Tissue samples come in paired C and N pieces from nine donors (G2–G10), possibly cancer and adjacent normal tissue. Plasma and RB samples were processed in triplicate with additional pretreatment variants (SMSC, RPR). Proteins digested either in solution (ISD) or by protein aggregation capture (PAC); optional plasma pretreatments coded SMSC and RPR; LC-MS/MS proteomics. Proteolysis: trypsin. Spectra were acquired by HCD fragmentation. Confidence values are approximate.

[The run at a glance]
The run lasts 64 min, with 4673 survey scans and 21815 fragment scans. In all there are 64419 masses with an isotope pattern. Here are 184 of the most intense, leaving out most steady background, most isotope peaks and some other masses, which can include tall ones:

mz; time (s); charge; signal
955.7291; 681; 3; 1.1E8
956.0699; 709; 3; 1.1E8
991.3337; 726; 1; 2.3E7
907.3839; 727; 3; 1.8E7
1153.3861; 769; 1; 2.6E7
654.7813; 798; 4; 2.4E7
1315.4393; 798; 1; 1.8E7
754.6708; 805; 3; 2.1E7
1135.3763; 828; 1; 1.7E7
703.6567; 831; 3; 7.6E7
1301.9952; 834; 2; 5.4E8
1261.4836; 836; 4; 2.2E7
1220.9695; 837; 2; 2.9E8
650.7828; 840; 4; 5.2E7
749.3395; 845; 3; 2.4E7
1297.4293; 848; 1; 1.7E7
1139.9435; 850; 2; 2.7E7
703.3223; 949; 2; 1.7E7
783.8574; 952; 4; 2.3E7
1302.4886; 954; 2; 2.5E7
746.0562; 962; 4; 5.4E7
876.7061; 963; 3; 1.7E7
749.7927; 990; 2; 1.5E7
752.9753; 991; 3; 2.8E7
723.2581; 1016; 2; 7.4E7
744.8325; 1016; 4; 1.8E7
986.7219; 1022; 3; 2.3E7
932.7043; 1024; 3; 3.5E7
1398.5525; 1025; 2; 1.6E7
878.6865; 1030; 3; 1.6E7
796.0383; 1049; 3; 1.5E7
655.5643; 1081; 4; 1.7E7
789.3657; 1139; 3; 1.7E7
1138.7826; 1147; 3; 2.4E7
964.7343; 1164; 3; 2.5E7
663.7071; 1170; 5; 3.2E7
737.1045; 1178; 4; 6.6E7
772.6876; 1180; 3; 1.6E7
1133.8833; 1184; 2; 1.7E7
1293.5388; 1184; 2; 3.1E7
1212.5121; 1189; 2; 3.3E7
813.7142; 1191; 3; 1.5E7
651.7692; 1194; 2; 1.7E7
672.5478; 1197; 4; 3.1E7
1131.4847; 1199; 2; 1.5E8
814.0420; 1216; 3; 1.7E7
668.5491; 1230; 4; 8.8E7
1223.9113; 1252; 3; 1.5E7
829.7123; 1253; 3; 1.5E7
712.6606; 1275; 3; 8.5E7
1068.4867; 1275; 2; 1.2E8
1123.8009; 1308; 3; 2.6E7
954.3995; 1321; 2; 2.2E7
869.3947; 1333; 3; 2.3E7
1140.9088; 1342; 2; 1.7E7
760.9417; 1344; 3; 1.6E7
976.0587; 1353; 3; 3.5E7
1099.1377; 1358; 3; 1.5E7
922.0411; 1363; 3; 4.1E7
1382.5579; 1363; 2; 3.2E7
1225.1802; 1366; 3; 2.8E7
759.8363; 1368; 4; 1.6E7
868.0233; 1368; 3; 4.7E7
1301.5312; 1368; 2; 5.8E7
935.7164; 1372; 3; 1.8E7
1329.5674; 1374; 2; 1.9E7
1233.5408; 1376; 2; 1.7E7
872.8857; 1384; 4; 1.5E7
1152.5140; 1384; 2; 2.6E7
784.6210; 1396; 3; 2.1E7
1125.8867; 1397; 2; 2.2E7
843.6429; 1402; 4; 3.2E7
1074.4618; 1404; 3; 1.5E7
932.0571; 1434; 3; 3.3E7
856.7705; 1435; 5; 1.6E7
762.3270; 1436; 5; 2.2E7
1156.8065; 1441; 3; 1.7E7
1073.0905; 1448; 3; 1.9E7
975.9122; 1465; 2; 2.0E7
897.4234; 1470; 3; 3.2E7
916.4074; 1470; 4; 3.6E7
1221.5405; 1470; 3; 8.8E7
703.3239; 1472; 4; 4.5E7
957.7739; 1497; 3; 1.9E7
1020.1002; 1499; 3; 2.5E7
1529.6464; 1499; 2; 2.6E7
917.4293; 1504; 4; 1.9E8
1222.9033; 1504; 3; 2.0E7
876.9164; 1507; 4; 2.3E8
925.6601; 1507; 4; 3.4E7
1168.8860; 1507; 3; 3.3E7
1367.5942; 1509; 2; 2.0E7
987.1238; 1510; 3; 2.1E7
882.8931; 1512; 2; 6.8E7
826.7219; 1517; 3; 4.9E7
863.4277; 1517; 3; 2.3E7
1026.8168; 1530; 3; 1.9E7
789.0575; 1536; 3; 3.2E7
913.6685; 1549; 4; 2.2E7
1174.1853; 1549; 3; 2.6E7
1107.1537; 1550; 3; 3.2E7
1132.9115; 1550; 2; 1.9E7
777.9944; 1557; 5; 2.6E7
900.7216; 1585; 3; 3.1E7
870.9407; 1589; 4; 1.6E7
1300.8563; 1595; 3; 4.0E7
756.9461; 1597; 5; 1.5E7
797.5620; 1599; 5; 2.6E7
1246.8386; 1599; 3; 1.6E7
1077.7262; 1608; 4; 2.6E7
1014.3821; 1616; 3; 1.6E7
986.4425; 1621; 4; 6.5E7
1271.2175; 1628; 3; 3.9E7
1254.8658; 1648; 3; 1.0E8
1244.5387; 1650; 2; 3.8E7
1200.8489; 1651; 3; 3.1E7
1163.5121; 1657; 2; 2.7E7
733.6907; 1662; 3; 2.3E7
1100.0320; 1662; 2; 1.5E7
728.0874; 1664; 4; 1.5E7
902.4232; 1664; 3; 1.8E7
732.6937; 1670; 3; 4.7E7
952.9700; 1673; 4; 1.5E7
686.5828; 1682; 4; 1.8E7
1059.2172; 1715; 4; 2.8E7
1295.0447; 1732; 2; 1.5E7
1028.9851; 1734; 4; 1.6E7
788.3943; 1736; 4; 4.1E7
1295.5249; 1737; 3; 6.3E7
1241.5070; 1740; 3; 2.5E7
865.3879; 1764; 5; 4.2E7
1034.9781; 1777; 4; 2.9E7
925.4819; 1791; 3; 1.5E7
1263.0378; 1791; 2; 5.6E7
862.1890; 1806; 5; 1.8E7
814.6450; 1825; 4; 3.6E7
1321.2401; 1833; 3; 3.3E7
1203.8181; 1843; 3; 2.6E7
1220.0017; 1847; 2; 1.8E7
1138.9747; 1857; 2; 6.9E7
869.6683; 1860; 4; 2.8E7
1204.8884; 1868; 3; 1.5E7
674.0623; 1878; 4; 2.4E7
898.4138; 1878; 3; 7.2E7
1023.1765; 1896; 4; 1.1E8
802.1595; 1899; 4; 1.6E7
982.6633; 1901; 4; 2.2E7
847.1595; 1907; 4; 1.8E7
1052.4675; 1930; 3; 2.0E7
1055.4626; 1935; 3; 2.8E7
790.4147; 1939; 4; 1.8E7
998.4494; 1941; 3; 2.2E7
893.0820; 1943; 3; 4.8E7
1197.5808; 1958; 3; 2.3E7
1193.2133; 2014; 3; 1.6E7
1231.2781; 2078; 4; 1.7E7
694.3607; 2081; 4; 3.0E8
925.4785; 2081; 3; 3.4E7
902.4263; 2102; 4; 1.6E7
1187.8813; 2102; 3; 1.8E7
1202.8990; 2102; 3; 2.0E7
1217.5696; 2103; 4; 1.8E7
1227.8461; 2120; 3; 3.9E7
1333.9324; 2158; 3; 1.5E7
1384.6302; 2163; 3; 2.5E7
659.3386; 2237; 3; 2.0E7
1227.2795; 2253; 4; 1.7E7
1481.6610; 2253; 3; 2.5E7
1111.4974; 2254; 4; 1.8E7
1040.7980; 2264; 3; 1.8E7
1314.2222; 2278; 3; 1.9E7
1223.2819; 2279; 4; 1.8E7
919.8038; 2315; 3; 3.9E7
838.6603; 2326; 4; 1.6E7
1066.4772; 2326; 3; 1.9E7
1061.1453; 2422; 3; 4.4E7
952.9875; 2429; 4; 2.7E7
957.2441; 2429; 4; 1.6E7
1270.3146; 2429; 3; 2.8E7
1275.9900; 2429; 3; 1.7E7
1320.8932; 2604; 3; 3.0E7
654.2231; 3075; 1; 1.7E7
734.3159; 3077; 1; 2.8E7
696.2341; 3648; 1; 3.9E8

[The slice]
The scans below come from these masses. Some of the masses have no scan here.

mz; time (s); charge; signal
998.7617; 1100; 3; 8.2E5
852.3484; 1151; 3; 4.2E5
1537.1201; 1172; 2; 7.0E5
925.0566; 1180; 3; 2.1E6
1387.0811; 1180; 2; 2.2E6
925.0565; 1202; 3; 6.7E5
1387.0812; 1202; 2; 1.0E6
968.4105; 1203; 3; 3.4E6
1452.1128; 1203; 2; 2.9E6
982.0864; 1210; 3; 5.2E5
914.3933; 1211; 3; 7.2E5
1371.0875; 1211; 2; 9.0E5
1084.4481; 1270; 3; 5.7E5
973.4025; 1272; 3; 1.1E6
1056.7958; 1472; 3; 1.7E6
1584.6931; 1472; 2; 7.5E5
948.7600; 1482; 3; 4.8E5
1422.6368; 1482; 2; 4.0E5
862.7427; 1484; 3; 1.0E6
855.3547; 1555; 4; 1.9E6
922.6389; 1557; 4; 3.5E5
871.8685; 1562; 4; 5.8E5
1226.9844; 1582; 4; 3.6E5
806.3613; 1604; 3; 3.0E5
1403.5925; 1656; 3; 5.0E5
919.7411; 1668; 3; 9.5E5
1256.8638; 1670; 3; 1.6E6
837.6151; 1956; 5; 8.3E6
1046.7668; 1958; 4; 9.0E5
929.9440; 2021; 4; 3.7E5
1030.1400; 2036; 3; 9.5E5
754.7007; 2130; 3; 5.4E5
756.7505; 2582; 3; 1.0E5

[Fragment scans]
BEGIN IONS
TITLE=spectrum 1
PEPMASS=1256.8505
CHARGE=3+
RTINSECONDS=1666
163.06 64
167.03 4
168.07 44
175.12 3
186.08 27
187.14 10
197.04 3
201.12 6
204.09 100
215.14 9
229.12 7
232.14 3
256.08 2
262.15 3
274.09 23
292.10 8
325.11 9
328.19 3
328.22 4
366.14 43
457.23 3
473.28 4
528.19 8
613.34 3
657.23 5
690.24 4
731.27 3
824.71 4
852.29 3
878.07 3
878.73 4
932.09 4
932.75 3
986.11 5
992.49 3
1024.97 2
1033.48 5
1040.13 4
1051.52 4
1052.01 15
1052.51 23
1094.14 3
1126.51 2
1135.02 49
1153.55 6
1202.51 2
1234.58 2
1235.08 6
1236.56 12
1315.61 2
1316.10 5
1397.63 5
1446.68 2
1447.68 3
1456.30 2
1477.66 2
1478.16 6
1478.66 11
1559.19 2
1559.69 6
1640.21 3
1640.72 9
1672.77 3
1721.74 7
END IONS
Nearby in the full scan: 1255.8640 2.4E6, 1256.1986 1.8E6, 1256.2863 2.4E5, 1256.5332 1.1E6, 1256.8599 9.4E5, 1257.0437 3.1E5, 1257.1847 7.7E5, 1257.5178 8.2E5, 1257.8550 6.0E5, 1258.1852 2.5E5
Peaks accounted for:
y_1 +R 175.12
y_2 +G 232.14
y_4 +LQ 473.28
y_13 1446.68
b_2 +DI 229.12
b_3 +V 328.19
b_4 +E 457.23
y_15-NH3 1721.74
a_2 201.12
ox HexNAc-2H2O 168.07
ox HexNAc-H2O 186.08
ox HexNAc 204.09
ox HexHexNAc 366.14
ox Hex2HexNAc 528.19
Y2^3+ 824.71
Y3^3+ 878.73
Y4^3+ 932.75
Y0^2+ 1033.48
Y1^2+ 1135.02
Y2^2+ 1236.56
y_13 iso1 1447.68
Putative IDs:
- DIVEYYNDSNGSHVLQGR plus an N-glycan near 1703 Da; its composition is open	0.90

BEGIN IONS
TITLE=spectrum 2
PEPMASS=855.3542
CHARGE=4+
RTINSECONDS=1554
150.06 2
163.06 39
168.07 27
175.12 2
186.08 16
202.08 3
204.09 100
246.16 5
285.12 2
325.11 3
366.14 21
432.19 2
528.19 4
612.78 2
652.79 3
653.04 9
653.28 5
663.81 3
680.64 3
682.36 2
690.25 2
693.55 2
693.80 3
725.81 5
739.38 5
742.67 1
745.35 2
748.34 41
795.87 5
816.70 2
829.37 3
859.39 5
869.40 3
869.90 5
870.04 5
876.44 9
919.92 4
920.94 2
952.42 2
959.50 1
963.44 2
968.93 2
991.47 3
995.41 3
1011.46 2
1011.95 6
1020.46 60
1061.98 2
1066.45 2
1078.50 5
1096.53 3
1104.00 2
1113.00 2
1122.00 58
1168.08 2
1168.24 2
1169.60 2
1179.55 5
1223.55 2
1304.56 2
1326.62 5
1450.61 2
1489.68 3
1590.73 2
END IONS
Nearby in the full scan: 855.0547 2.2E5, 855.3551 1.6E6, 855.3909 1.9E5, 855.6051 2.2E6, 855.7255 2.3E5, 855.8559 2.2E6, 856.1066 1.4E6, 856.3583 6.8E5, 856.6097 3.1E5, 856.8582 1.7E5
Peaks accounted for:
y_1 +R 175.12
y_2 +A 246.16
y_6 682.36
y_7 +G 739.38
y_8 +H 876.44
y_9 +D 991.47
y_10 +S 1078.50
y_11 +T 1179.55
y_12 +F 1326.62
y_12^2+ 663.81
y_13 +Y 1489.68
y_13^2+ 745.35
y_14 +T 1590.73
y_14^2+ 795.87
y_15^2+ +F 869.40
y_16^2+ +T 919.92
y_17^2+ +S 963.44
b_2 +NS 202.08
b_3-H2O 285.12
b_4-H2O 432.19
ox HexNAc-2H2O 168.07
ox HexNAc-H2O 186.08
ox HexNAc 204.09
ox HexHexNAc 366.14
ox Hex2HexNAc 528.19
Y3^4+ 652.79
Y0^3+ 680.64
Y1^3+ 748.34
Y3^3+ 870.04
Y0^2+ 1020.46
Y1^2+ 1122.00
Y2^2+ 1223.55
Y3^2+ 1304.56
Y3^4+ iso1 653.04
Y3^4+ iso2 653.28
y_15^2+ iso1 869.90
Putative IDs:
- N(HexNAc2Hex6)STFTYFTSDHGGHLEAR	0.90

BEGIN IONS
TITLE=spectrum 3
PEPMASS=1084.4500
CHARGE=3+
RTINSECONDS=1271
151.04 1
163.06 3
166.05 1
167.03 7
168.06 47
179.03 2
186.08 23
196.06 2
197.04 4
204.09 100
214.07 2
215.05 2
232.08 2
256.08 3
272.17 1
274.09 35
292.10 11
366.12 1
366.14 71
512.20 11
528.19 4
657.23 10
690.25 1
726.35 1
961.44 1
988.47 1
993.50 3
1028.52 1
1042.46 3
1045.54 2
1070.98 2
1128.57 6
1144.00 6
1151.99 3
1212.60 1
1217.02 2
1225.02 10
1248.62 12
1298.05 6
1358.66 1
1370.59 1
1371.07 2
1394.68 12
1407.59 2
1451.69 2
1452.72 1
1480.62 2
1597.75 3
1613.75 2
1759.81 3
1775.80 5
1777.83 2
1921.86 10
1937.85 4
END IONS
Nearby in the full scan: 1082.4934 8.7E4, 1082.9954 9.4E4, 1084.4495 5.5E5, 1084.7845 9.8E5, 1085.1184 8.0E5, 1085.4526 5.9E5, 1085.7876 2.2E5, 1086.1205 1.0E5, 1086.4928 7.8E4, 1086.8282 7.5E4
Peaks accounted for: none made
Putative IDs: not identified

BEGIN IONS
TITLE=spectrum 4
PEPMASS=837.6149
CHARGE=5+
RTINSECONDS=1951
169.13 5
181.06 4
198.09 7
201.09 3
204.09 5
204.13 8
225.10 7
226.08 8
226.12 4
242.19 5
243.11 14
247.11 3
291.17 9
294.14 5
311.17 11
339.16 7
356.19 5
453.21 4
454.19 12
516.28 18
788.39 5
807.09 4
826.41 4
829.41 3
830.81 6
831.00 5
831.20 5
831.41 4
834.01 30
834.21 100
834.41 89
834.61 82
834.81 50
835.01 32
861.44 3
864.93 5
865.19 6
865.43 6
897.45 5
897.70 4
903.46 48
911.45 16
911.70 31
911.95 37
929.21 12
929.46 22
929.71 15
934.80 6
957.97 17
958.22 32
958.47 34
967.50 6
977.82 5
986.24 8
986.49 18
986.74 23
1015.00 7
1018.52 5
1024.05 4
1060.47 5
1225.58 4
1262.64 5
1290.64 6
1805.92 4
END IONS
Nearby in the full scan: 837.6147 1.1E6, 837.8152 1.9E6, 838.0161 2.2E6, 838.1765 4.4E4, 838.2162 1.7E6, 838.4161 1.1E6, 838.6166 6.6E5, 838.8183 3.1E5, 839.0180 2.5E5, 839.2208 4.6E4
Peaks accounted for:
y_2 +GK 204.13
y_3 +S 291.17
y_6 +PGA 516.28
y_9 +SNA 788.39
y_13 1225.58
y_18 1805.92
y_18^2+ 903.46
y_19^2+ +K 967.50
y_20^2+ +L 1024.05
y_24^3+ 807.09
y_25^3+ +Y 861.44
y_27^3+ +GY 934.80
b_2 +QN 243.11
b_3 +I 356.19
b_2-H2O 225.10
b_2-NH3 226.08
b_3-NH3 339.16
b_4-H2O 453.21
b_4-NH3 454.19
b_19-H2O^2+ 1060.47
prec-H2O^5+ 834.01
prec-NH3^5+ 834.21
int. APG 226.12
prec-NH3^5+ iso1 834.41
prec-NH3^5+ iso2 834.61
prec-NH3^5+ iso3 834.81
Putative IDs:
- QNIDAGERPC(cam)LQGYYTAAELKPVLDRPPQDSNAPGASGK	0.90

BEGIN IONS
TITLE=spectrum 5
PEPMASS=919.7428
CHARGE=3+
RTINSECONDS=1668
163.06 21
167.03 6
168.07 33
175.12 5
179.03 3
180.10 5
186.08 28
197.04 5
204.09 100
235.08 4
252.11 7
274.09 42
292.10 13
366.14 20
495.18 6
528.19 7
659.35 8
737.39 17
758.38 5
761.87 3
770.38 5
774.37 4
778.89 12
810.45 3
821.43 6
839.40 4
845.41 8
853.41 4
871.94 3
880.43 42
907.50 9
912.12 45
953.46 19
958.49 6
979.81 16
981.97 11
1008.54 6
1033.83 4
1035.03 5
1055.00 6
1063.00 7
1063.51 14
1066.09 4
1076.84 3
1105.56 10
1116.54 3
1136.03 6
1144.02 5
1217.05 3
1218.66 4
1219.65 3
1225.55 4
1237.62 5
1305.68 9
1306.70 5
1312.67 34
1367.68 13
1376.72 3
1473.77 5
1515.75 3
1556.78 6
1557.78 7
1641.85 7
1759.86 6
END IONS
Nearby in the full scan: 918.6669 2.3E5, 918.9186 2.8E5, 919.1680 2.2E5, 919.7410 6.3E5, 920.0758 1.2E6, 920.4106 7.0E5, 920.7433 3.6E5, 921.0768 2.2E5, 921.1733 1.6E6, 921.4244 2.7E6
Peaks accounted for:
y_1 +R 175.12
y_5 659.35
y_6 +D 774.37
y_7 +A 845.41
y_8 +L 958.49
y_9 +F 1105.56
y_11 +SI 1305.68
b_2 +NH 252.11
b_2-NH3 235.08
b_8-H2O 880.43
ox HexNAc-2H2O 168.07
ox HexNAc-H2O 186.08
ox HexNAc 204.09
ox HexHexNAc 366.14
ox Hex2HexNAc 528.19
Y0^2+ 778.89
Y1+Fuc^2+ 953.46
Y2^2+ 981.97
Y2+Fuc^2+ 1055.00
Y3^2+ 1063.00
Y4^2+ 1144.02
Y0 1556.78
Y1 1759.86
Y0 iso1 1557.78
Putative IDs:
- NHSIFLADINQER, glycosylated (about 1200 Da of glycan, composition uncertain)	0.90

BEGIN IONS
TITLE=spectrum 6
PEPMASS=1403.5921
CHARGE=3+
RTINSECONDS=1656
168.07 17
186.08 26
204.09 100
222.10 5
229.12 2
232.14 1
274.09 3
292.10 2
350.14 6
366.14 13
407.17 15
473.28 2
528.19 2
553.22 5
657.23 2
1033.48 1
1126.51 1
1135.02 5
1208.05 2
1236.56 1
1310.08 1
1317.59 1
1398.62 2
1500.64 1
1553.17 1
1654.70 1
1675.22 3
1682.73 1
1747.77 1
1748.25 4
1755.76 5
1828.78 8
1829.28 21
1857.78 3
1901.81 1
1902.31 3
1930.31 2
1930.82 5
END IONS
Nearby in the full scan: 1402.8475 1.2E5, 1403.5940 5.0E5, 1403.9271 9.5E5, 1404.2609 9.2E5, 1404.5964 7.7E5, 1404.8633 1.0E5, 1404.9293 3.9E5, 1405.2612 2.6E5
Peaks accounted for: none made
Putative IDs: unidentified

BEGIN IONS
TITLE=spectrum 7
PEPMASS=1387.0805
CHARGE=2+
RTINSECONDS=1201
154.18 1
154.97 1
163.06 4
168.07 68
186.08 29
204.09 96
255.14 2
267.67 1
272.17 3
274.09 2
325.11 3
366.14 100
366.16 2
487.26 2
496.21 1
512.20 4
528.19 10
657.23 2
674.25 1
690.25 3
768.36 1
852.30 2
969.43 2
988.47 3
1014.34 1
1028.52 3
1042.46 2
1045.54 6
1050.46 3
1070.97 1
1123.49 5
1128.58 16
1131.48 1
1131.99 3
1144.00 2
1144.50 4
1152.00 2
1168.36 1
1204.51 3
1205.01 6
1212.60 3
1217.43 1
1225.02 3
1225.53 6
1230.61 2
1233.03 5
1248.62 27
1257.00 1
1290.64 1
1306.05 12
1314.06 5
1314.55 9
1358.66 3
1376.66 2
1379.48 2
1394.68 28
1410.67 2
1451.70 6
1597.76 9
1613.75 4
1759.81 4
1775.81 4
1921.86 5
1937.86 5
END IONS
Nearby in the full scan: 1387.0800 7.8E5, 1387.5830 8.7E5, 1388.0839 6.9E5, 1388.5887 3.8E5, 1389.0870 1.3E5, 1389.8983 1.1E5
Peaks accounted for:
y_2 +PR 272.17
y_5 +GSA 487.26
y_2-NH3 255.14
y_8-NH3 768.36
ox HexNAc-2H2O 168.07
ox HexNAc-H2O 186.08
ox HexNAc 204.09
ox HexHexNAc 366.14
ox HexHexNAcFuc 512.20
ox Hex2HexNAc 528.19
Y5^2+ 969.43
Y0 1045.54
Y1 1248.62
Y1+Fuc 1394.68
Y2 1451.70
Y2+Fuc 1597.76
Y3 1613.75
Y4 1775.81
Y5 1937.86
Putative IDs:
- FLPSNGSAPR plus an N-glycan near 1728 Da; its composition is open	0.90

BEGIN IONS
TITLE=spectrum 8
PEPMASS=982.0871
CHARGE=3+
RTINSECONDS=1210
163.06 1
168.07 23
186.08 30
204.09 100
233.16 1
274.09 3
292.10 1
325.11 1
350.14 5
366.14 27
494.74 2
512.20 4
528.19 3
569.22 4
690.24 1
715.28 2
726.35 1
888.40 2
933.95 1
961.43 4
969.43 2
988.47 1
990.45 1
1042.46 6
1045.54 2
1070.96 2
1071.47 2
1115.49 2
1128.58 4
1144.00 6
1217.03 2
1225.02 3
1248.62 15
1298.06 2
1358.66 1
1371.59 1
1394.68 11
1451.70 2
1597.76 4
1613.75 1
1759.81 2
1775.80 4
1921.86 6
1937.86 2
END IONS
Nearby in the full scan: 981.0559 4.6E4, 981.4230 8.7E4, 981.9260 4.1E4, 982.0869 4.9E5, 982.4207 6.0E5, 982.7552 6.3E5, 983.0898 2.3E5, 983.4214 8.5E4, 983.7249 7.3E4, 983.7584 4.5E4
Peaks accounted for: none made
Putative IDs: none found

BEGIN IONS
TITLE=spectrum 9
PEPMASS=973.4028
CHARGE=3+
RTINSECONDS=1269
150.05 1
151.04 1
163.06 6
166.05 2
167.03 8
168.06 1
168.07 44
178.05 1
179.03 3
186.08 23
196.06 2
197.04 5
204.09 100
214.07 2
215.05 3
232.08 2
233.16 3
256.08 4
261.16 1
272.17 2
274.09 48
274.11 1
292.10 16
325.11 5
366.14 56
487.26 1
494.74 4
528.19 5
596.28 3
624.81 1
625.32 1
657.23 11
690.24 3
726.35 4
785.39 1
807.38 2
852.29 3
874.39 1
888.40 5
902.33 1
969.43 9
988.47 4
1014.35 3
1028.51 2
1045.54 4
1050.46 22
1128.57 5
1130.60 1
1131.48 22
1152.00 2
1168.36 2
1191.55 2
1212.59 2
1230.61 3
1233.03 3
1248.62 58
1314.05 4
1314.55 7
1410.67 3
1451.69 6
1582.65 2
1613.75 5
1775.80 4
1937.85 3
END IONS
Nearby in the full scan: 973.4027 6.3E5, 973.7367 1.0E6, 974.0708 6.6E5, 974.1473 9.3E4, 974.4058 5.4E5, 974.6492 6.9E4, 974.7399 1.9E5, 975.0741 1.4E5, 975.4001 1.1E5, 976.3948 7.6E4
Peaks accounted for:
y_2 +PR 272.17
y_5 +GSA 487.26
y_8 +PSN 785.39
b_2 +FL 261.16
a_2 233.16
ox HexNAc-2H2O 168.07
ox HexNAc-H2O 186.08
ox HexNAc 204.09
ox NeuAc-H2O 274.09
ox NeuAc 292.10
ox HexHexNAc 366.14
ox Hex2HexNAc 528.19
Y1^2+ 624.81
ox HexHexNAcNeuAc 657.23
Y2^2+ 726.35
Y3^2+ 807.38
Y4^2+ 888.40
Y5^2+ 969.43
Y0 1045.54
Y1 1248.62
Y2 1451.69
Y3 1613.75
Y4 1775.80
Y5 1937.85
Y1^2+ iso1 625.32
Putative IDs:
- FLPSN(HexNAc3Hex6NeuAc1)GSAPR	0.90

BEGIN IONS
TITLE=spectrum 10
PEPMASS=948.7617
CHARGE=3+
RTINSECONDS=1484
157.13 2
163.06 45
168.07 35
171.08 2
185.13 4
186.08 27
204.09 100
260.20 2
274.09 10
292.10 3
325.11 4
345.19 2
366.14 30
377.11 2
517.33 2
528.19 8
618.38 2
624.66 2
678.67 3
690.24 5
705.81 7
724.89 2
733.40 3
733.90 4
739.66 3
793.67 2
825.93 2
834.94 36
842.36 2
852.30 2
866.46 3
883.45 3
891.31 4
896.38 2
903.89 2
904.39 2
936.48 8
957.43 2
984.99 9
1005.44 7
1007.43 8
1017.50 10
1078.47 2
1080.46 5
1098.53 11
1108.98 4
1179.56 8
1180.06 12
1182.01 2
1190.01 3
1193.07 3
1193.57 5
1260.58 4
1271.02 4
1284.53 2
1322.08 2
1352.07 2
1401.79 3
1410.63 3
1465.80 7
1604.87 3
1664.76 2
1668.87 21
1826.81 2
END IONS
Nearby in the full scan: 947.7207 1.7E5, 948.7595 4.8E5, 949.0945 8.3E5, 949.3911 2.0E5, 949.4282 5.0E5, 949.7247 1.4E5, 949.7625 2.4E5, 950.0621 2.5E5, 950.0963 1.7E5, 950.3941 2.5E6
Peaks accounted for:
y_2 +LK 260.20
y_5 +GTV 517.33
y_6 +T 618.38
y_8 +TM(ox) 866.46
b_2 +LA 185.13
a_2 157.13
ox HexNAc-2H2O 168.07
ox HexNAc-H2O 186.08
ox HexNAc 204.09
ox HexHexNAc 366.14
ox Hex2HexNAc 528.19
Y2^3+ 624.66
Y3^3+ 678.67
Y0^2+ 733.40
Y1^2+ 834.94
Y2^2+ 936.48
Y3^2+ 1017.50
Y4^2+ 1098.53
Y5^2+ 1179.56
Y0 1465.80
Y1 1668.87
Y0^2+ iso1 733.90
Y5^2+ iso1 1180.06
Putative IDs:
- LAVTNTTM(ox)TGTVLK plus an N-glycan near 1378 Da; its composition is open	0.90

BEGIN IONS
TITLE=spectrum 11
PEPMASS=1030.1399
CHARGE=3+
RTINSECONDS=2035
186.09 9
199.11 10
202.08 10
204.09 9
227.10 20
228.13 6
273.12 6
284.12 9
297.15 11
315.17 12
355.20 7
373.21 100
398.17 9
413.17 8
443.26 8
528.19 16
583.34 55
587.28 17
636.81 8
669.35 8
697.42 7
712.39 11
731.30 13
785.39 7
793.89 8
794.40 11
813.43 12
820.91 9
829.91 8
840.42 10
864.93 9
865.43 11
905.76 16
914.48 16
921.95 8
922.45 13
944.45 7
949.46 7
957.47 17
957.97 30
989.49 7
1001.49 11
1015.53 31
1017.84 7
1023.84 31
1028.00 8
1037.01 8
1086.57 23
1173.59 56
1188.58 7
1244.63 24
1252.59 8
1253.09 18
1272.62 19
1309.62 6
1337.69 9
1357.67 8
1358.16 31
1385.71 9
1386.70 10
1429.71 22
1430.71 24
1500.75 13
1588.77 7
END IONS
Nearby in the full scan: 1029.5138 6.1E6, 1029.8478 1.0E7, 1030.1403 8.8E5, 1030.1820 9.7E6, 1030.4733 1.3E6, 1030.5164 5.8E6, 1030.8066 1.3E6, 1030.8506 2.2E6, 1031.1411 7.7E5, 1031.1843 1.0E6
Peaks accounted for:
y_6 697.42
y_12 1337.69
y_12^2+ 669.35
y_18^2+ 989.49
y_24^2+ 1309.62
y_25^3+ +P 905.76
y_5-NH3 583.34
y_23-NH3^2+ 1252.59
y_23-NH3^2+ iso1 1253.09
Putative IDs:
- EEDPPGEEDLPGEEDLPGEEDLPEVKPK	0.60
- none of these	0.40
Probably mixed in: VGGTKPAGGDFGEVLNSAANASATTTEPLPEK, 3+, precursor 1029.51. Ions: b_4 315.17, y_3 373.21, b_5 443.26, y_6 712.39, y_7 813.43, b_10 840.42, y_8 914.48, y_9 1015.53, y_10 1086.57, y_12 1244.63, b_14 1272.62, b_15 1385.71, y_14 1429.71, y_15 1500.75

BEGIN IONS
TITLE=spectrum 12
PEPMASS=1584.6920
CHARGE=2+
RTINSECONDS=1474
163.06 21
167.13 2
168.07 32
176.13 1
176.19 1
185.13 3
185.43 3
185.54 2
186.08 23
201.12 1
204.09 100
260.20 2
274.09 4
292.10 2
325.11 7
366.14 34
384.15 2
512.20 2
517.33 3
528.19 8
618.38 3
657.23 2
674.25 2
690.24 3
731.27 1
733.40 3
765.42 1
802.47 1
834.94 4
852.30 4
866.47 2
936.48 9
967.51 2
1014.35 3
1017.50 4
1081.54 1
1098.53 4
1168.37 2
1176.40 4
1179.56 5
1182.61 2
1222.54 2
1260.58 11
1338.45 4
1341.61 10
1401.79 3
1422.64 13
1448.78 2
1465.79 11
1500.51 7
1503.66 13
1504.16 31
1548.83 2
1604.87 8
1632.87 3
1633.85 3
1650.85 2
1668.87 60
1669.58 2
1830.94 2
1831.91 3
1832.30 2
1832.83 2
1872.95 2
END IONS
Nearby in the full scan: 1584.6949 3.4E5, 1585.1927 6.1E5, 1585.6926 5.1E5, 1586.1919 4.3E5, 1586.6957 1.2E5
Peaks accounted for:
y_2 +LK 260.20
y_5 +GTV 517.33
y_6 +T 618.38
y_7 +M(ox) 765.42
y_8 +T 866.47
y_9 +T 967.51
y_11 +TN 1182.61
b_2 +LA 185.13
y_8-CH4SO 802.47
ox HexNAc-2H2O 168.07
ox HexNAc-H2O 186.08
ox HexNAc 204.09
ox HexHexNAc 366.14
ox Hex2HexNAc 528.19
Y0^2+ 733.40
Y1^2+ 834.94
Y2^2+ 936.48
Y3^2+ 1017.50
Y4^2+ 1098.53
Y5^2+ 1179.56
Y0 1465.79
Y1 1668.87
int. VT 201.12
Putative IDs:
- LAVTNTTM(ox)TGTVLK plus an N-glycan near 1703 Da; its composition is open	0.90

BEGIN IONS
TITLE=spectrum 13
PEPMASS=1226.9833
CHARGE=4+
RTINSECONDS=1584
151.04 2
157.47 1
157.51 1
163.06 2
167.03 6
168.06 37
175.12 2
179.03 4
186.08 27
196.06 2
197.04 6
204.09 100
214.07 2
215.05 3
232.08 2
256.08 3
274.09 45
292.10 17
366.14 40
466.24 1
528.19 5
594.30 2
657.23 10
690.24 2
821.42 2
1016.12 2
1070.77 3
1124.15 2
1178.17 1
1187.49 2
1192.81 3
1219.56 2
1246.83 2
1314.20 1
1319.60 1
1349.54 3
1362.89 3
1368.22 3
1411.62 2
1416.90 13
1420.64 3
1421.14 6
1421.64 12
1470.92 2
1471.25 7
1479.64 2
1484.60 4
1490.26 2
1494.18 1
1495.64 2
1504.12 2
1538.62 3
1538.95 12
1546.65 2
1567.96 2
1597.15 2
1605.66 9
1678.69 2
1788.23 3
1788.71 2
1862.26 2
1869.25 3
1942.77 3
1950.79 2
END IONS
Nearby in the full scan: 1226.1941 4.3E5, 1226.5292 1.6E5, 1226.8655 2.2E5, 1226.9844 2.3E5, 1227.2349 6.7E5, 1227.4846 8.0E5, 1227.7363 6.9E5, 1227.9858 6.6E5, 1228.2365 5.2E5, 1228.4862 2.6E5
Peaks accounted for:
y_1 +R 175.12
y_4 +GSF 466.24
y_5 +Q 594.30
y_7 +NI 821.42
y_10 +TC(cam)H 1219.56
b_6 690.24
b_16 1788.71
ox HexNAc-2H2O 168.06
ox HexNAc-H2O 186.08
ox HexNAc 204.09
ox NeuAc-H2O 274.09
ox NeuAc 292.10
ox HexHexNAc 366.14
ox Hex2HexNAc 528.19
ox HexHexNAcNeuAc 657.23
Y1^3+ 1070.77
Y0^2+ 1504.12
Y1^2+ 1605.66
Y1+Fuc^2+ 1678.69
Y3^2+ 1788.23
Y4^2+ 1869.25
Putative IDs:
- DVDEC(cam)ALGTHN(HexNAc4Hex4Fuc1NeuAc1)C(cam)SEAETC(cam)HNIQGSFR	0.90

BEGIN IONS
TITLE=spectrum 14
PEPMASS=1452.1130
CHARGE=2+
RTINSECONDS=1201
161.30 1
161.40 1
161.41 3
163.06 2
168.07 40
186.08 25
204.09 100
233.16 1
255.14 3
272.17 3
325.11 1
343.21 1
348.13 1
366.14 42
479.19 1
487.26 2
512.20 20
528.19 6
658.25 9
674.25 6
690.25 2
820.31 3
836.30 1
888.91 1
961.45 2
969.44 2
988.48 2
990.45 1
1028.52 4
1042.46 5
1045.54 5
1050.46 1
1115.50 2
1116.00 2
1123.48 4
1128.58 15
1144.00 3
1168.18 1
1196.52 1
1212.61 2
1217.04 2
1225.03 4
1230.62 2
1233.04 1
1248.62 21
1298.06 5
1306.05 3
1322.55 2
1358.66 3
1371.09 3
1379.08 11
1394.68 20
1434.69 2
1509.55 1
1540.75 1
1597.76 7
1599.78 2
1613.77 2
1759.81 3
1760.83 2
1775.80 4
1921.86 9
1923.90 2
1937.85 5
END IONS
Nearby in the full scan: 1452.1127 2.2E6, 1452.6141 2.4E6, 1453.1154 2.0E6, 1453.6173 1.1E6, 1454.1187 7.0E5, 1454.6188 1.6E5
Peaks accounted for:
y_2 +PR 272.17
y_3 +A 343.21
y_5 +GS 487.26
y_2-NH3 255.14
a_2 233.16
ox HexNAc-2H2O 168.07
ox HexNAc-H2O 186.08
ox HexNAc 204.09
ox HexHexNAc 366.14
ox HexHexNAcFuc 512.20
ox Hex2HexNAc 528.19
Y5^2+ 969.44
Y0 1045.54
Y1 1248.62
Y1+Fuc 1394.68
Y2+Fuc 1597.76
Y3 1613.77
Y4 1775.80
Y5 1937.85
Putative IDs:
- FLPSNGSAPR plus an N-glycan near 1858 Da; its composition is open	0.90

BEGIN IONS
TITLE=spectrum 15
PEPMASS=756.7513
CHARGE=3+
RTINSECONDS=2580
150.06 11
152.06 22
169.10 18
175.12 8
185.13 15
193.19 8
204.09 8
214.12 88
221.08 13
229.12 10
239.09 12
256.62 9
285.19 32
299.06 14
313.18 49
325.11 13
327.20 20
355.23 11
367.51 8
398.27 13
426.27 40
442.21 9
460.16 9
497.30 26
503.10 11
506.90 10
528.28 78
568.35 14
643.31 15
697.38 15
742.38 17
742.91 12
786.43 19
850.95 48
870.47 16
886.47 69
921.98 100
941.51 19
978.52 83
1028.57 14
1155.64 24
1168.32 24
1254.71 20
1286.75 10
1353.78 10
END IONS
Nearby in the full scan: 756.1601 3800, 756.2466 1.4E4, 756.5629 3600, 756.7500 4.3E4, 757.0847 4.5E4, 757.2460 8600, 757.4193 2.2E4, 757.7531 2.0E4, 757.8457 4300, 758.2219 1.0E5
Peaks accounted for:
y_1 +R 175.12
y_5 528.28
y_6 +D 643.31
y_7 +V 742.38
y_8 +K 870.47
y_9 +A 941.51
y_11 +TL 1155.64
y_12 +V 1254.71
y_13 +V 1353.78
y_14^2+ +M 742.91
y_15^2+ +S 786.43
y_16^2+ +E 850.95
y_17^2+ +A 886.47
y_18^2+ +A 921.98
y_19^2+ +L 978.52
b_3 +AAA 214.12
b_4 +V 313.18
b_5 +L 426.27
b_6 +A 497.30
b_7 +A 568.35
b_8 +E 697.38
a_4 285.19
a_5 398.27
int. PA 169.10
int. LA 185.13
int. AAVL 355.23
Putative IDs:
- AAAVLAAESMVVTLAKVDGPAQR	0.99

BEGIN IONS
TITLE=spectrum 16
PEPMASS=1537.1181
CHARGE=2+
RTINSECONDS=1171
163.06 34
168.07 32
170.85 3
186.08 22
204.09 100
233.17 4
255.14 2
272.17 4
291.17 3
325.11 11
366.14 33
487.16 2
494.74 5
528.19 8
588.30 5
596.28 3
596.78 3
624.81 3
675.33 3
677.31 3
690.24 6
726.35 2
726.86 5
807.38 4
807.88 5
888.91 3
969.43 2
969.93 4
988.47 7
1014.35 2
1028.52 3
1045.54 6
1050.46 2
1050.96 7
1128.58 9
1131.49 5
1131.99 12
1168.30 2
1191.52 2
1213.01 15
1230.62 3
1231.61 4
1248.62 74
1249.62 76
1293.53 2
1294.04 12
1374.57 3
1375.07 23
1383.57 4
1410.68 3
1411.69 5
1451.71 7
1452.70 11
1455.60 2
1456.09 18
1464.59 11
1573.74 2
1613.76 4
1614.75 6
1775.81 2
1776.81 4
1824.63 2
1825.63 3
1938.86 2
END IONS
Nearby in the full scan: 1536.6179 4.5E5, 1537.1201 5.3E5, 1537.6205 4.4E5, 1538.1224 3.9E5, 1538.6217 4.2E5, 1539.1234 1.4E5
Peaks accounted for: none made
Putative IDs: unassigned

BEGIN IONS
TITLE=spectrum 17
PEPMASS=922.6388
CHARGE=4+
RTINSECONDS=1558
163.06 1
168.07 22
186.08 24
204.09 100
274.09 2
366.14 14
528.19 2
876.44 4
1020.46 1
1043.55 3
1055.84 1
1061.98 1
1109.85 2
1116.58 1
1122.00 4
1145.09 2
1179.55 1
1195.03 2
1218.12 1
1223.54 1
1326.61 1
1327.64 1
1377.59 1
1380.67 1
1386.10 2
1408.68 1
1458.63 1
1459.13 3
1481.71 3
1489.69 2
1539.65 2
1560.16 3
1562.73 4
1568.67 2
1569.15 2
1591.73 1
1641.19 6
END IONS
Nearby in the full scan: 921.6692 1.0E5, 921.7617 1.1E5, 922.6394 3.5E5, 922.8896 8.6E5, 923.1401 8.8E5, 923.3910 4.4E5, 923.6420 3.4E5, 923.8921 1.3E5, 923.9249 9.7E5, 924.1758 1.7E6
Peaks accounted for:
y_8 876.44
y_11 +TSD 1179.55
y_12 +F 1326.61
y_13 +Y 1489.69
ox HexNAc-2H2O 168.07
ox HexNAc-H2O 186.08
ox HexNAc 204.09
ox HexHexNAc 366.14
ox Hex2HexNAc 528.19
Y0^2+ 1020.46
Y1^2+ 1122.00
Y1+Fuc^2+ 1195.03
Y2^2+ 1223.54
Putative IDs:
- N(HexNAc5Hex3Fuc1)STFTYFTSDHGGHLEAR	0.90

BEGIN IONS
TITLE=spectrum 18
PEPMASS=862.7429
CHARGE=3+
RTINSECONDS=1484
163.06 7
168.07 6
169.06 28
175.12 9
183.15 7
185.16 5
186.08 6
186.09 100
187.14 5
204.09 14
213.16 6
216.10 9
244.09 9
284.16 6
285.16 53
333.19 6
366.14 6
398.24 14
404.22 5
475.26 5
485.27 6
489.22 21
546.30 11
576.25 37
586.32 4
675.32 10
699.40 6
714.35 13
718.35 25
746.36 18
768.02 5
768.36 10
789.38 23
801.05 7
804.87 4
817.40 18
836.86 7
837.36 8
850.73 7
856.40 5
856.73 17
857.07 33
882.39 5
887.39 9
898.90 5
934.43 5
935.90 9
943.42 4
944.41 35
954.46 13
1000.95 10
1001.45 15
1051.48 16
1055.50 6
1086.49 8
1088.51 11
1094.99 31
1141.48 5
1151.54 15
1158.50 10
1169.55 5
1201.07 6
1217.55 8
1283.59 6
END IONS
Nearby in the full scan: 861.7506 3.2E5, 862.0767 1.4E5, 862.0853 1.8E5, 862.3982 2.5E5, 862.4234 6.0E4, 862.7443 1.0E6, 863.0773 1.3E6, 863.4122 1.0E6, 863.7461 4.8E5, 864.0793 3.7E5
Peaks accounted for:
y_1 +R 175.12
y_4 +PC(cam)G 489.22
y_5 +S 576.25
y_6 +V 675.32
y_7 +A 746.36
y_8 +A 817.40
y_9 +H 954.46
y_10 +T 1055.50
y_11 +N 1169.55
y_12 +N 1283.59
y_15^2+ +NQM(ox) 836.86
y_16^2+ +T 887.39
y_17^2+ +N 944.41
y_18^2+ +I 1000.95
y_19^2+ +T 1051.48
y_20^2+ +S 1094.99
y_21^2+ +L 1151.54
y_21^3+ 768.02
y_22^2+ +V 1201.07
y_22^3+ 801.05
b_2 +GQ 186.09
b_3 +V 285.16
b_4 +L 398.24
b_5 +S 485.27
b_6 +T 586.32
b_7 +I 699.40
y_15-CH4SO^2+ 804.87
y_17-NH3^2+ 935.90
y_20-NH3^2+ 1086.49
b_2-NH3 169.06
prec-H2O^3+ 856.73
prec-NH3^3+ 857.07
int. VL-CO 185.16
int. VL 213.16
int. NT 216.10
int. VSP 284.16
y_21^3+ iso1 768.36
y_15^2+ iso1 837.36
y_18^2+ iso1 1001.45
Putative IDs:
- GQVLSTINTNQM(ox)NNTHAAVSPC(cam)GR	0.99

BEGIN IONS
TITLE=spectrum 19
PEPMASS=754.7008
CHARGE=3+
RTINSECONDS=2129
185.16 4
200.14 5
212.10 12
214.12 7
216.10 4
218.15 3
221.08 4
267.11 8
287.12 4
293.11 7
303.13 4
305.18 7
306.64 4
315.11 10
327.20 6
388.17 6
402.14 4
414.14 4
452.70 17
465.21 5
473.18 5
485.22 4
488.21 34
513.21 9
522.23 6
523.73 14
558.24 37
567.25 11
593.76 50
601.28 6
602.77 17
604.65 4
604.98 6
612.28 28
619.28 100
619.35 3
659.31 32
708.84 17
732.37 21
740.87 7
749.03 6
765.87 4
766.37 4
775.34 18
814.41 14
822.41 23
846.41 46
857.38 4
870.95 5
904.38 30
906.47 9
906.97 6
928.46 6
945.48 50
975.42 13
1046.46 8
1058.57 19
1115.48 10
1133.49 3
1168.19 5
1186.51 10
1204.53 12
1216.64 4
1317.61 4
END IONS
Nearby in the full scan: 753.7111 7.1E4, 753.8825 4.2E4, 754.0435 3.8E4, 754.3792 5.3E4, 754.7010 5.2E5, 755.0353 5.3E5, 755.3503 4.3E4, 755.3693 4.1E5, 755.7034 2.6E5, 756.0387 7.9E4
Peaks accounted for:
y_2 +AK 218.15
y_3 +S 305.18
y_4 +C(cam) 465.21
y_5 +G 522.23
y_6 +P 619.28
y_7 +L 732.37
y_8 +N 846.41
y_9 +V 945.48
y_10 +I 1058.57
y_12 +SA 1216.64
b_2 +HE 267.11
b_3 +M(ox) 414.14
b_4 +V 513.21
b_5 +V 612.28
b_5^2+ 306.64
b_6 +Y 775.34
b_6^2+ 388.17
b_7 +E 904.38
b_7^2+ 452.70
b_8 +A 975.42
b_8^2+ 488.21
b_9 +A 1046.46
b_9^2+ 523.73
b_10 +S 1133.49
b_10^2+ 567.25
b_11 +A 1204.53
b_11^2+ 602.77
b_12 +I 1317.61
b_12^2+ 659.31
b_13^2+ +V 708.84
b_14^2+ +N 765.87
b_15^2+ +L 822.41
y_2-H2O 200.14
y_6-H2O 601.28
y_9-NH3 928.46
b_10-H2O 1115.48
b_10-H2O^2+ 558.24
b_11-H2O 1186.51
b_11-H2O^2+ 593.76
a_4 485.22
prec-NH3^3+ 749.03
int. VN 214.12
int. YE 293.11
int. PGC(cam) 315.11
int. IVN 327.20
int. PGC(cam)S 402.14
int. PGC(cam)SA 473.18
b_14^2+ iso1 766.37
Putative IDs:
- HEM(ox)VVYEAASAIVNLPGC(cam)SAK	0.99

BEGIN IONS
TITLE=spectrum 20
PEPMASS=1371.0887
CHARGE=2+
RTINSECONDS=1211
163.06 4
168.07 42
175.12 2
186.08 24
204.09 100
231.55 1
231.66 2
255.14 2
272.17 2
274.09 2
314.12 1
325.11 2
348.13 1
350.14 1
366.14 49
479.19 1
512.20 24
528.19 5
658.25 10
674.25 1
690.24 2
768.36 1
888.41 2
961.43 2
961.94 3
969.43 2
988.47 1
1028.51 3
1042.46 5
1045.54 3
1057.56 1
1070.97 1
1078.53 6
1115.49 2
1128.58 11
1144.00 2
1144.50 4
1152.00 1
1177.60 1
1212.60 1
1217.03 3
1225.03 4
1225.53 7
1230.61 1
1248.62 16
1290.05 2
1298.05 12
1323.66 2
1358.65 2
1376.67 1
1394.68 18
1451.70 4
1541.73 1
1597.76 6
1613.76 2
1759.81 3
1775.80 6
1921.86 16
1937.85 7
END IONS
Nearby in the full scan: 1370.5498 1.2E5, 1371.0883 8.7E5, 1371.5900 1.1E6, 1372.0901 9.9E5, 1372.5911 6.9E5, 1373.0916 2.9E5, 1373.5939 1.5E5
Peaks accounted for:
y_1 +R 175.12
y_2 +P 272.17
y_2-NH3 255.14
y_8-NH3 768.36
ox HexNAc-2H2O 168.07
ox HexNAc-H2O 186.08
ox HexNAc 204.09
ox HexHexNAc 366.14
ox HexHexNAcFuc 512.20
ox Hex2HexNAc 528.19
Y4^2+ 888.41
Y5^2+ 969.43
Y0 1045.54
Y1 1248.62
Y1+Fuc 1394.68
Y2 1451.70
Y2+Fuc 1597.76
Y3 1613.76
Y4 1775.80
Y5 1937.85
Putative IDs:
- FLPSNGSAPR with an N-glycan of about 1696 Da, composition not settled	0.90

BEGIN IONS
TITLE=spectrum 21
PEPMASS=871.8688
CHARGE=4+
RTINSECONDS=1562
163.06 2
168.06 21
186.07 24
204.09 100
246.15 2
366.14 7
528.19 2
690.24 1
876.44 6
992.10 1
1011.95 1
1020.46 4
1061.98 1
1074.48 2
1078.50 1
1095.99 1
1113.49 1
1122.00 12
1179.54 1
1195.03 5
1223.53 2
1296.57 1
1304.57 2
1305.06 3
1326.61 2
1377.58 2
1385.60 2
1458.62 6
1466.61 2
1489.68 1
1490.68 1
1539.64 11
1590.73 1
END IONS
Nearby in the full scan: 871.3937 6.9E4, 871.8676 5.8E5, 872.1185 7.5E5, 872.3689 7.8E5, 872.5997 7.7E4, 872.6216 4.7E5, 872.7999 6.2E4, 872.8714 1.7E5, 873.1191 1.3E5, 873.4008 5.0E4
Peaks accounted for:
y_2 +AR 246.15
y_8 876.44
y_10 +SD 1078.50
y_11 +T 1179.54
y_12 +F 1326.61
y_13 +Y 1489.68
y_14 +T 1590.73
ox HexNAc-2H2O 168.06
ox HexNAc-H2O 186.07
ox HexNAc 204.09
ox HexHexNAc 366.14
ox Hex2HexNAc 528.19
Y0^2+ 1020.46
Y1^2+ 1122.00
Y1+Fuc^2+ 1195.03
Y2^2+ 1223.53
Y2+Fuc^2+ 1296.57
Y3^2+ 1304.57
Y4^2+ 1385.60
Y5^2+ 1466.61
Y3^2+ iso1 1305.06
y_13 iso1 1490.68
Putative IDs:
- N(HexNAc4Hex3Fuc1)STFTYFTSDHGGHLEAR	0.90

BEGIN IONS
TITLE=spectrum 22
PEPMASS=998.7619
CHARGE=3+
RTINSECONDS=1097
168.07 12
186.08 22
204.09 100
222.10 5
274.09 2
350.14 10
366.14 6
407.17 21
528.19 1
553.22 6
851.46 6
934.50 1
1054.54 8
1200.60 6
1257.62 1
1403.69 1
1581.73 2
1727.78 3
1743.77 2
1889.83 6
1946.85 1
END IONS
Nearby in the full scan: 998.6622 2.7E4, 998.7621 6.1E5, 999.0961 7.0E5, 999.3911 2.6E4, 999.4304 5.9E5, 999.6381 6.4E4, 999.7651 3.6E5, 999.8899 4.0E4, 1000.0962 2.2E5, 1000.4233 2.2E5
Peaks accounted for: none made
Putative IDs: no peptide assigned

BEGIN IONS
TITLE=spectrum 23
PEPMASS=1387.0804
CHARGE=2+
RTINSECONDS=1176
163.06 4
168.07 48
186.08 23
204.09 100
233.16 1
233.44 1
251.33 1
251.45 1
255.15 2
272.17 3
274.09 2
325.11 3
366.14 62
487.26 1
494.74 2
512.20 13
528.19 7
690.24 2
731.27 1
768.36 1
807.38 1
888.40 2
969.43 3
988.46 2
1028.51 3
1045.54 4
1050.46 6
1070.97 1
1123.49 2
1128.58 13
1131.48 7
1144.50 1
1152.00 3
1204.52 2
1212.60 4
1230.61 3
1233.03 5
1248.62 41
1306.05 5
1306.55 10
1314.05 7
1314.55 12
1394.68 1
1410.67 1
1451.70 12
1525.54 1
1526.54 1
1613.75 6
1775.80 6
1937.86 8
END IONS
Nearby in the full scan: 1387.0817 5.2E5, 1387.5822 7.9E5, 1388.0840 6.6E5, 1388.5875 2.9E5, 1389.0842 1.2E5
Peaks accounted for:
y_2 +PR 272.17
y_5 +GSA 487.26
y_2-NH3 255.15
y_8-NH3 768.36
a_2 233.16
ox HexNAc-2H2O 168.07
ox HexNAc-H2O 186.08
ox HexNAc 204.09
ox HexHexNAc 366.14
ox HexHexNAcFuc 512.20
ox Hex2HexNAc 528.19
Y3^2+ 807.38
Y4^2+ 888.40
Y5^2+ 969.43
Y0 1045.54
Y1 1248.62
Y1+Fuc 1394.68
Y2 1451.70
Y3 1613.75
Y4 1775.80
Y5 1937.86
Putative IDs:
- FLPSN(HexNAc3Hex6Fuc1)GSAPR	0.90

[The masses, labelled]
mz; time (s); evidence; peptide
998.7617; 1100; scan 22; unlabelled
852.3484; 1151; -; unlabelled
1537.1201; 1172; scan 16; unlabelled
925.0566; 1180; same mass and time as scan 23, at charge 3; FLPSN(HexNAc3Hex6Fuc1)GSAPR
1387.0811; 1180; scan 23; FLPSN(HexNAc3Hex6Fuc1)GSAPR
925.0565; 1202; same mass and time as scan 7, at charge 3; FLPSNGSAPR plus an N-glycan near 1728 Da; its composition is open
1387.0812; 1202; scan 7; FLPSNGSAPR carrying about 1728 Da of N-glycan of unsettled composition
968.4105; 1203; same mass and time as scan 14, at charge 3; FLPSNGSAPR carrying about 1858 Da of N-glycan of unsettled composition
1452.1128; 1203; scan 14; FLPSNGSAPR carrying about 1858 Da of N-glycan of unsettled composition
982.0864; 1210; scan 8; unlabelled
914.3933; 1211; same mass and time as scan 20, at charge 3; FLPSNGSAPR carrying about 1696 Da of N-glycan of unsettled composition
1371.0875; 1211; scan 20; FLPSNGSAPR with an N-glycan of about 1696 Da, composition not settled
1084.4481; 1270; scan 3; unlabelled
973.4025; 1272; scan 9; FLPSN(HexNAc3Hex6NeuAc1)GSAPR
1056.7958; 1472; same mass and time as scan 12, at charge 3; LAVTNTTM(ox)TGTVLK carrying about 1703 Da of N-glycan of unsettled composition
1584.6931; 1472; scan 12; LAVTNTTM(ox)TGTVLK, glycosylated (about 1703 Da of glycan, composition uncertain)
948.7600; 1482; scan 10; LAVTNTTM(ox)TGTVLK with an N-glycan of about 1378 Da, composition not settled
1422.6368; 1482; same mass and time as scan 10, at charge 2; LAVTNTTM(ox)TGTVLK carrying about 1378 Da of N-glycan of unsettled composition
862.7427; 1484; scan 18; GQVLSTINTNQM(ox)NNTHAAVSPC(cam)GR
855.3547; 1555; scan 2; N(HexNAc2Hex6)STFTYFTSDHGGHLEAR
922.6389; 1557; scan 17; N(HexNAc5Hex3Fuc1)STFTYFTSDHGGHLEAR
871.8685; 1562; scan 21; N(HexNAc4Hex3Fuc1)STFTYFTSDHGGHLEAR
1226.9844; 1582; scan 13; DVDEC(cam)ALGTHN(HexNAc4Hex4Fuc1NeuAc1)C(cam)SEAETC(cam)HNIQGSFR
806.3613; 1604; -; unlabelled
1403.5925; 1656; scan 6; unlabelled
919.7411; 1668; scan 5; NHSIFLADINQER, glycosylated (about 1200 Da of glycan, composition uncertain)
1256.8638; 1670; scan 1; DIVEYYNDSNGSHVLQGR carrying about 1703 Da of N-glycan of unsettled composition
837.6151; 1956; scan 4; QNIDAGERPC(cam)LQGYYTAAELKPVLDRPPQDSNAPGASGK
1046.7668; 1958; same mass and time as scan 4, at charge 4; QNIDAGERPC(cam)LQGYYTAAELKPVLDRPPQDSNAPGASGK
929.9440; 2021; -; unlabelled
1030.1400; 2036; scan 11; EEDPPGEEDLPGEEDLPGEEDLPEVKPK (uncertain)
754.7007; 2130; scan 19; HEM(ox)VVYEAASAIVNLPGC(cam)SAK
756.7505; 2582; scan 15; AAAVLAAESMVVTLAKVDGPAQR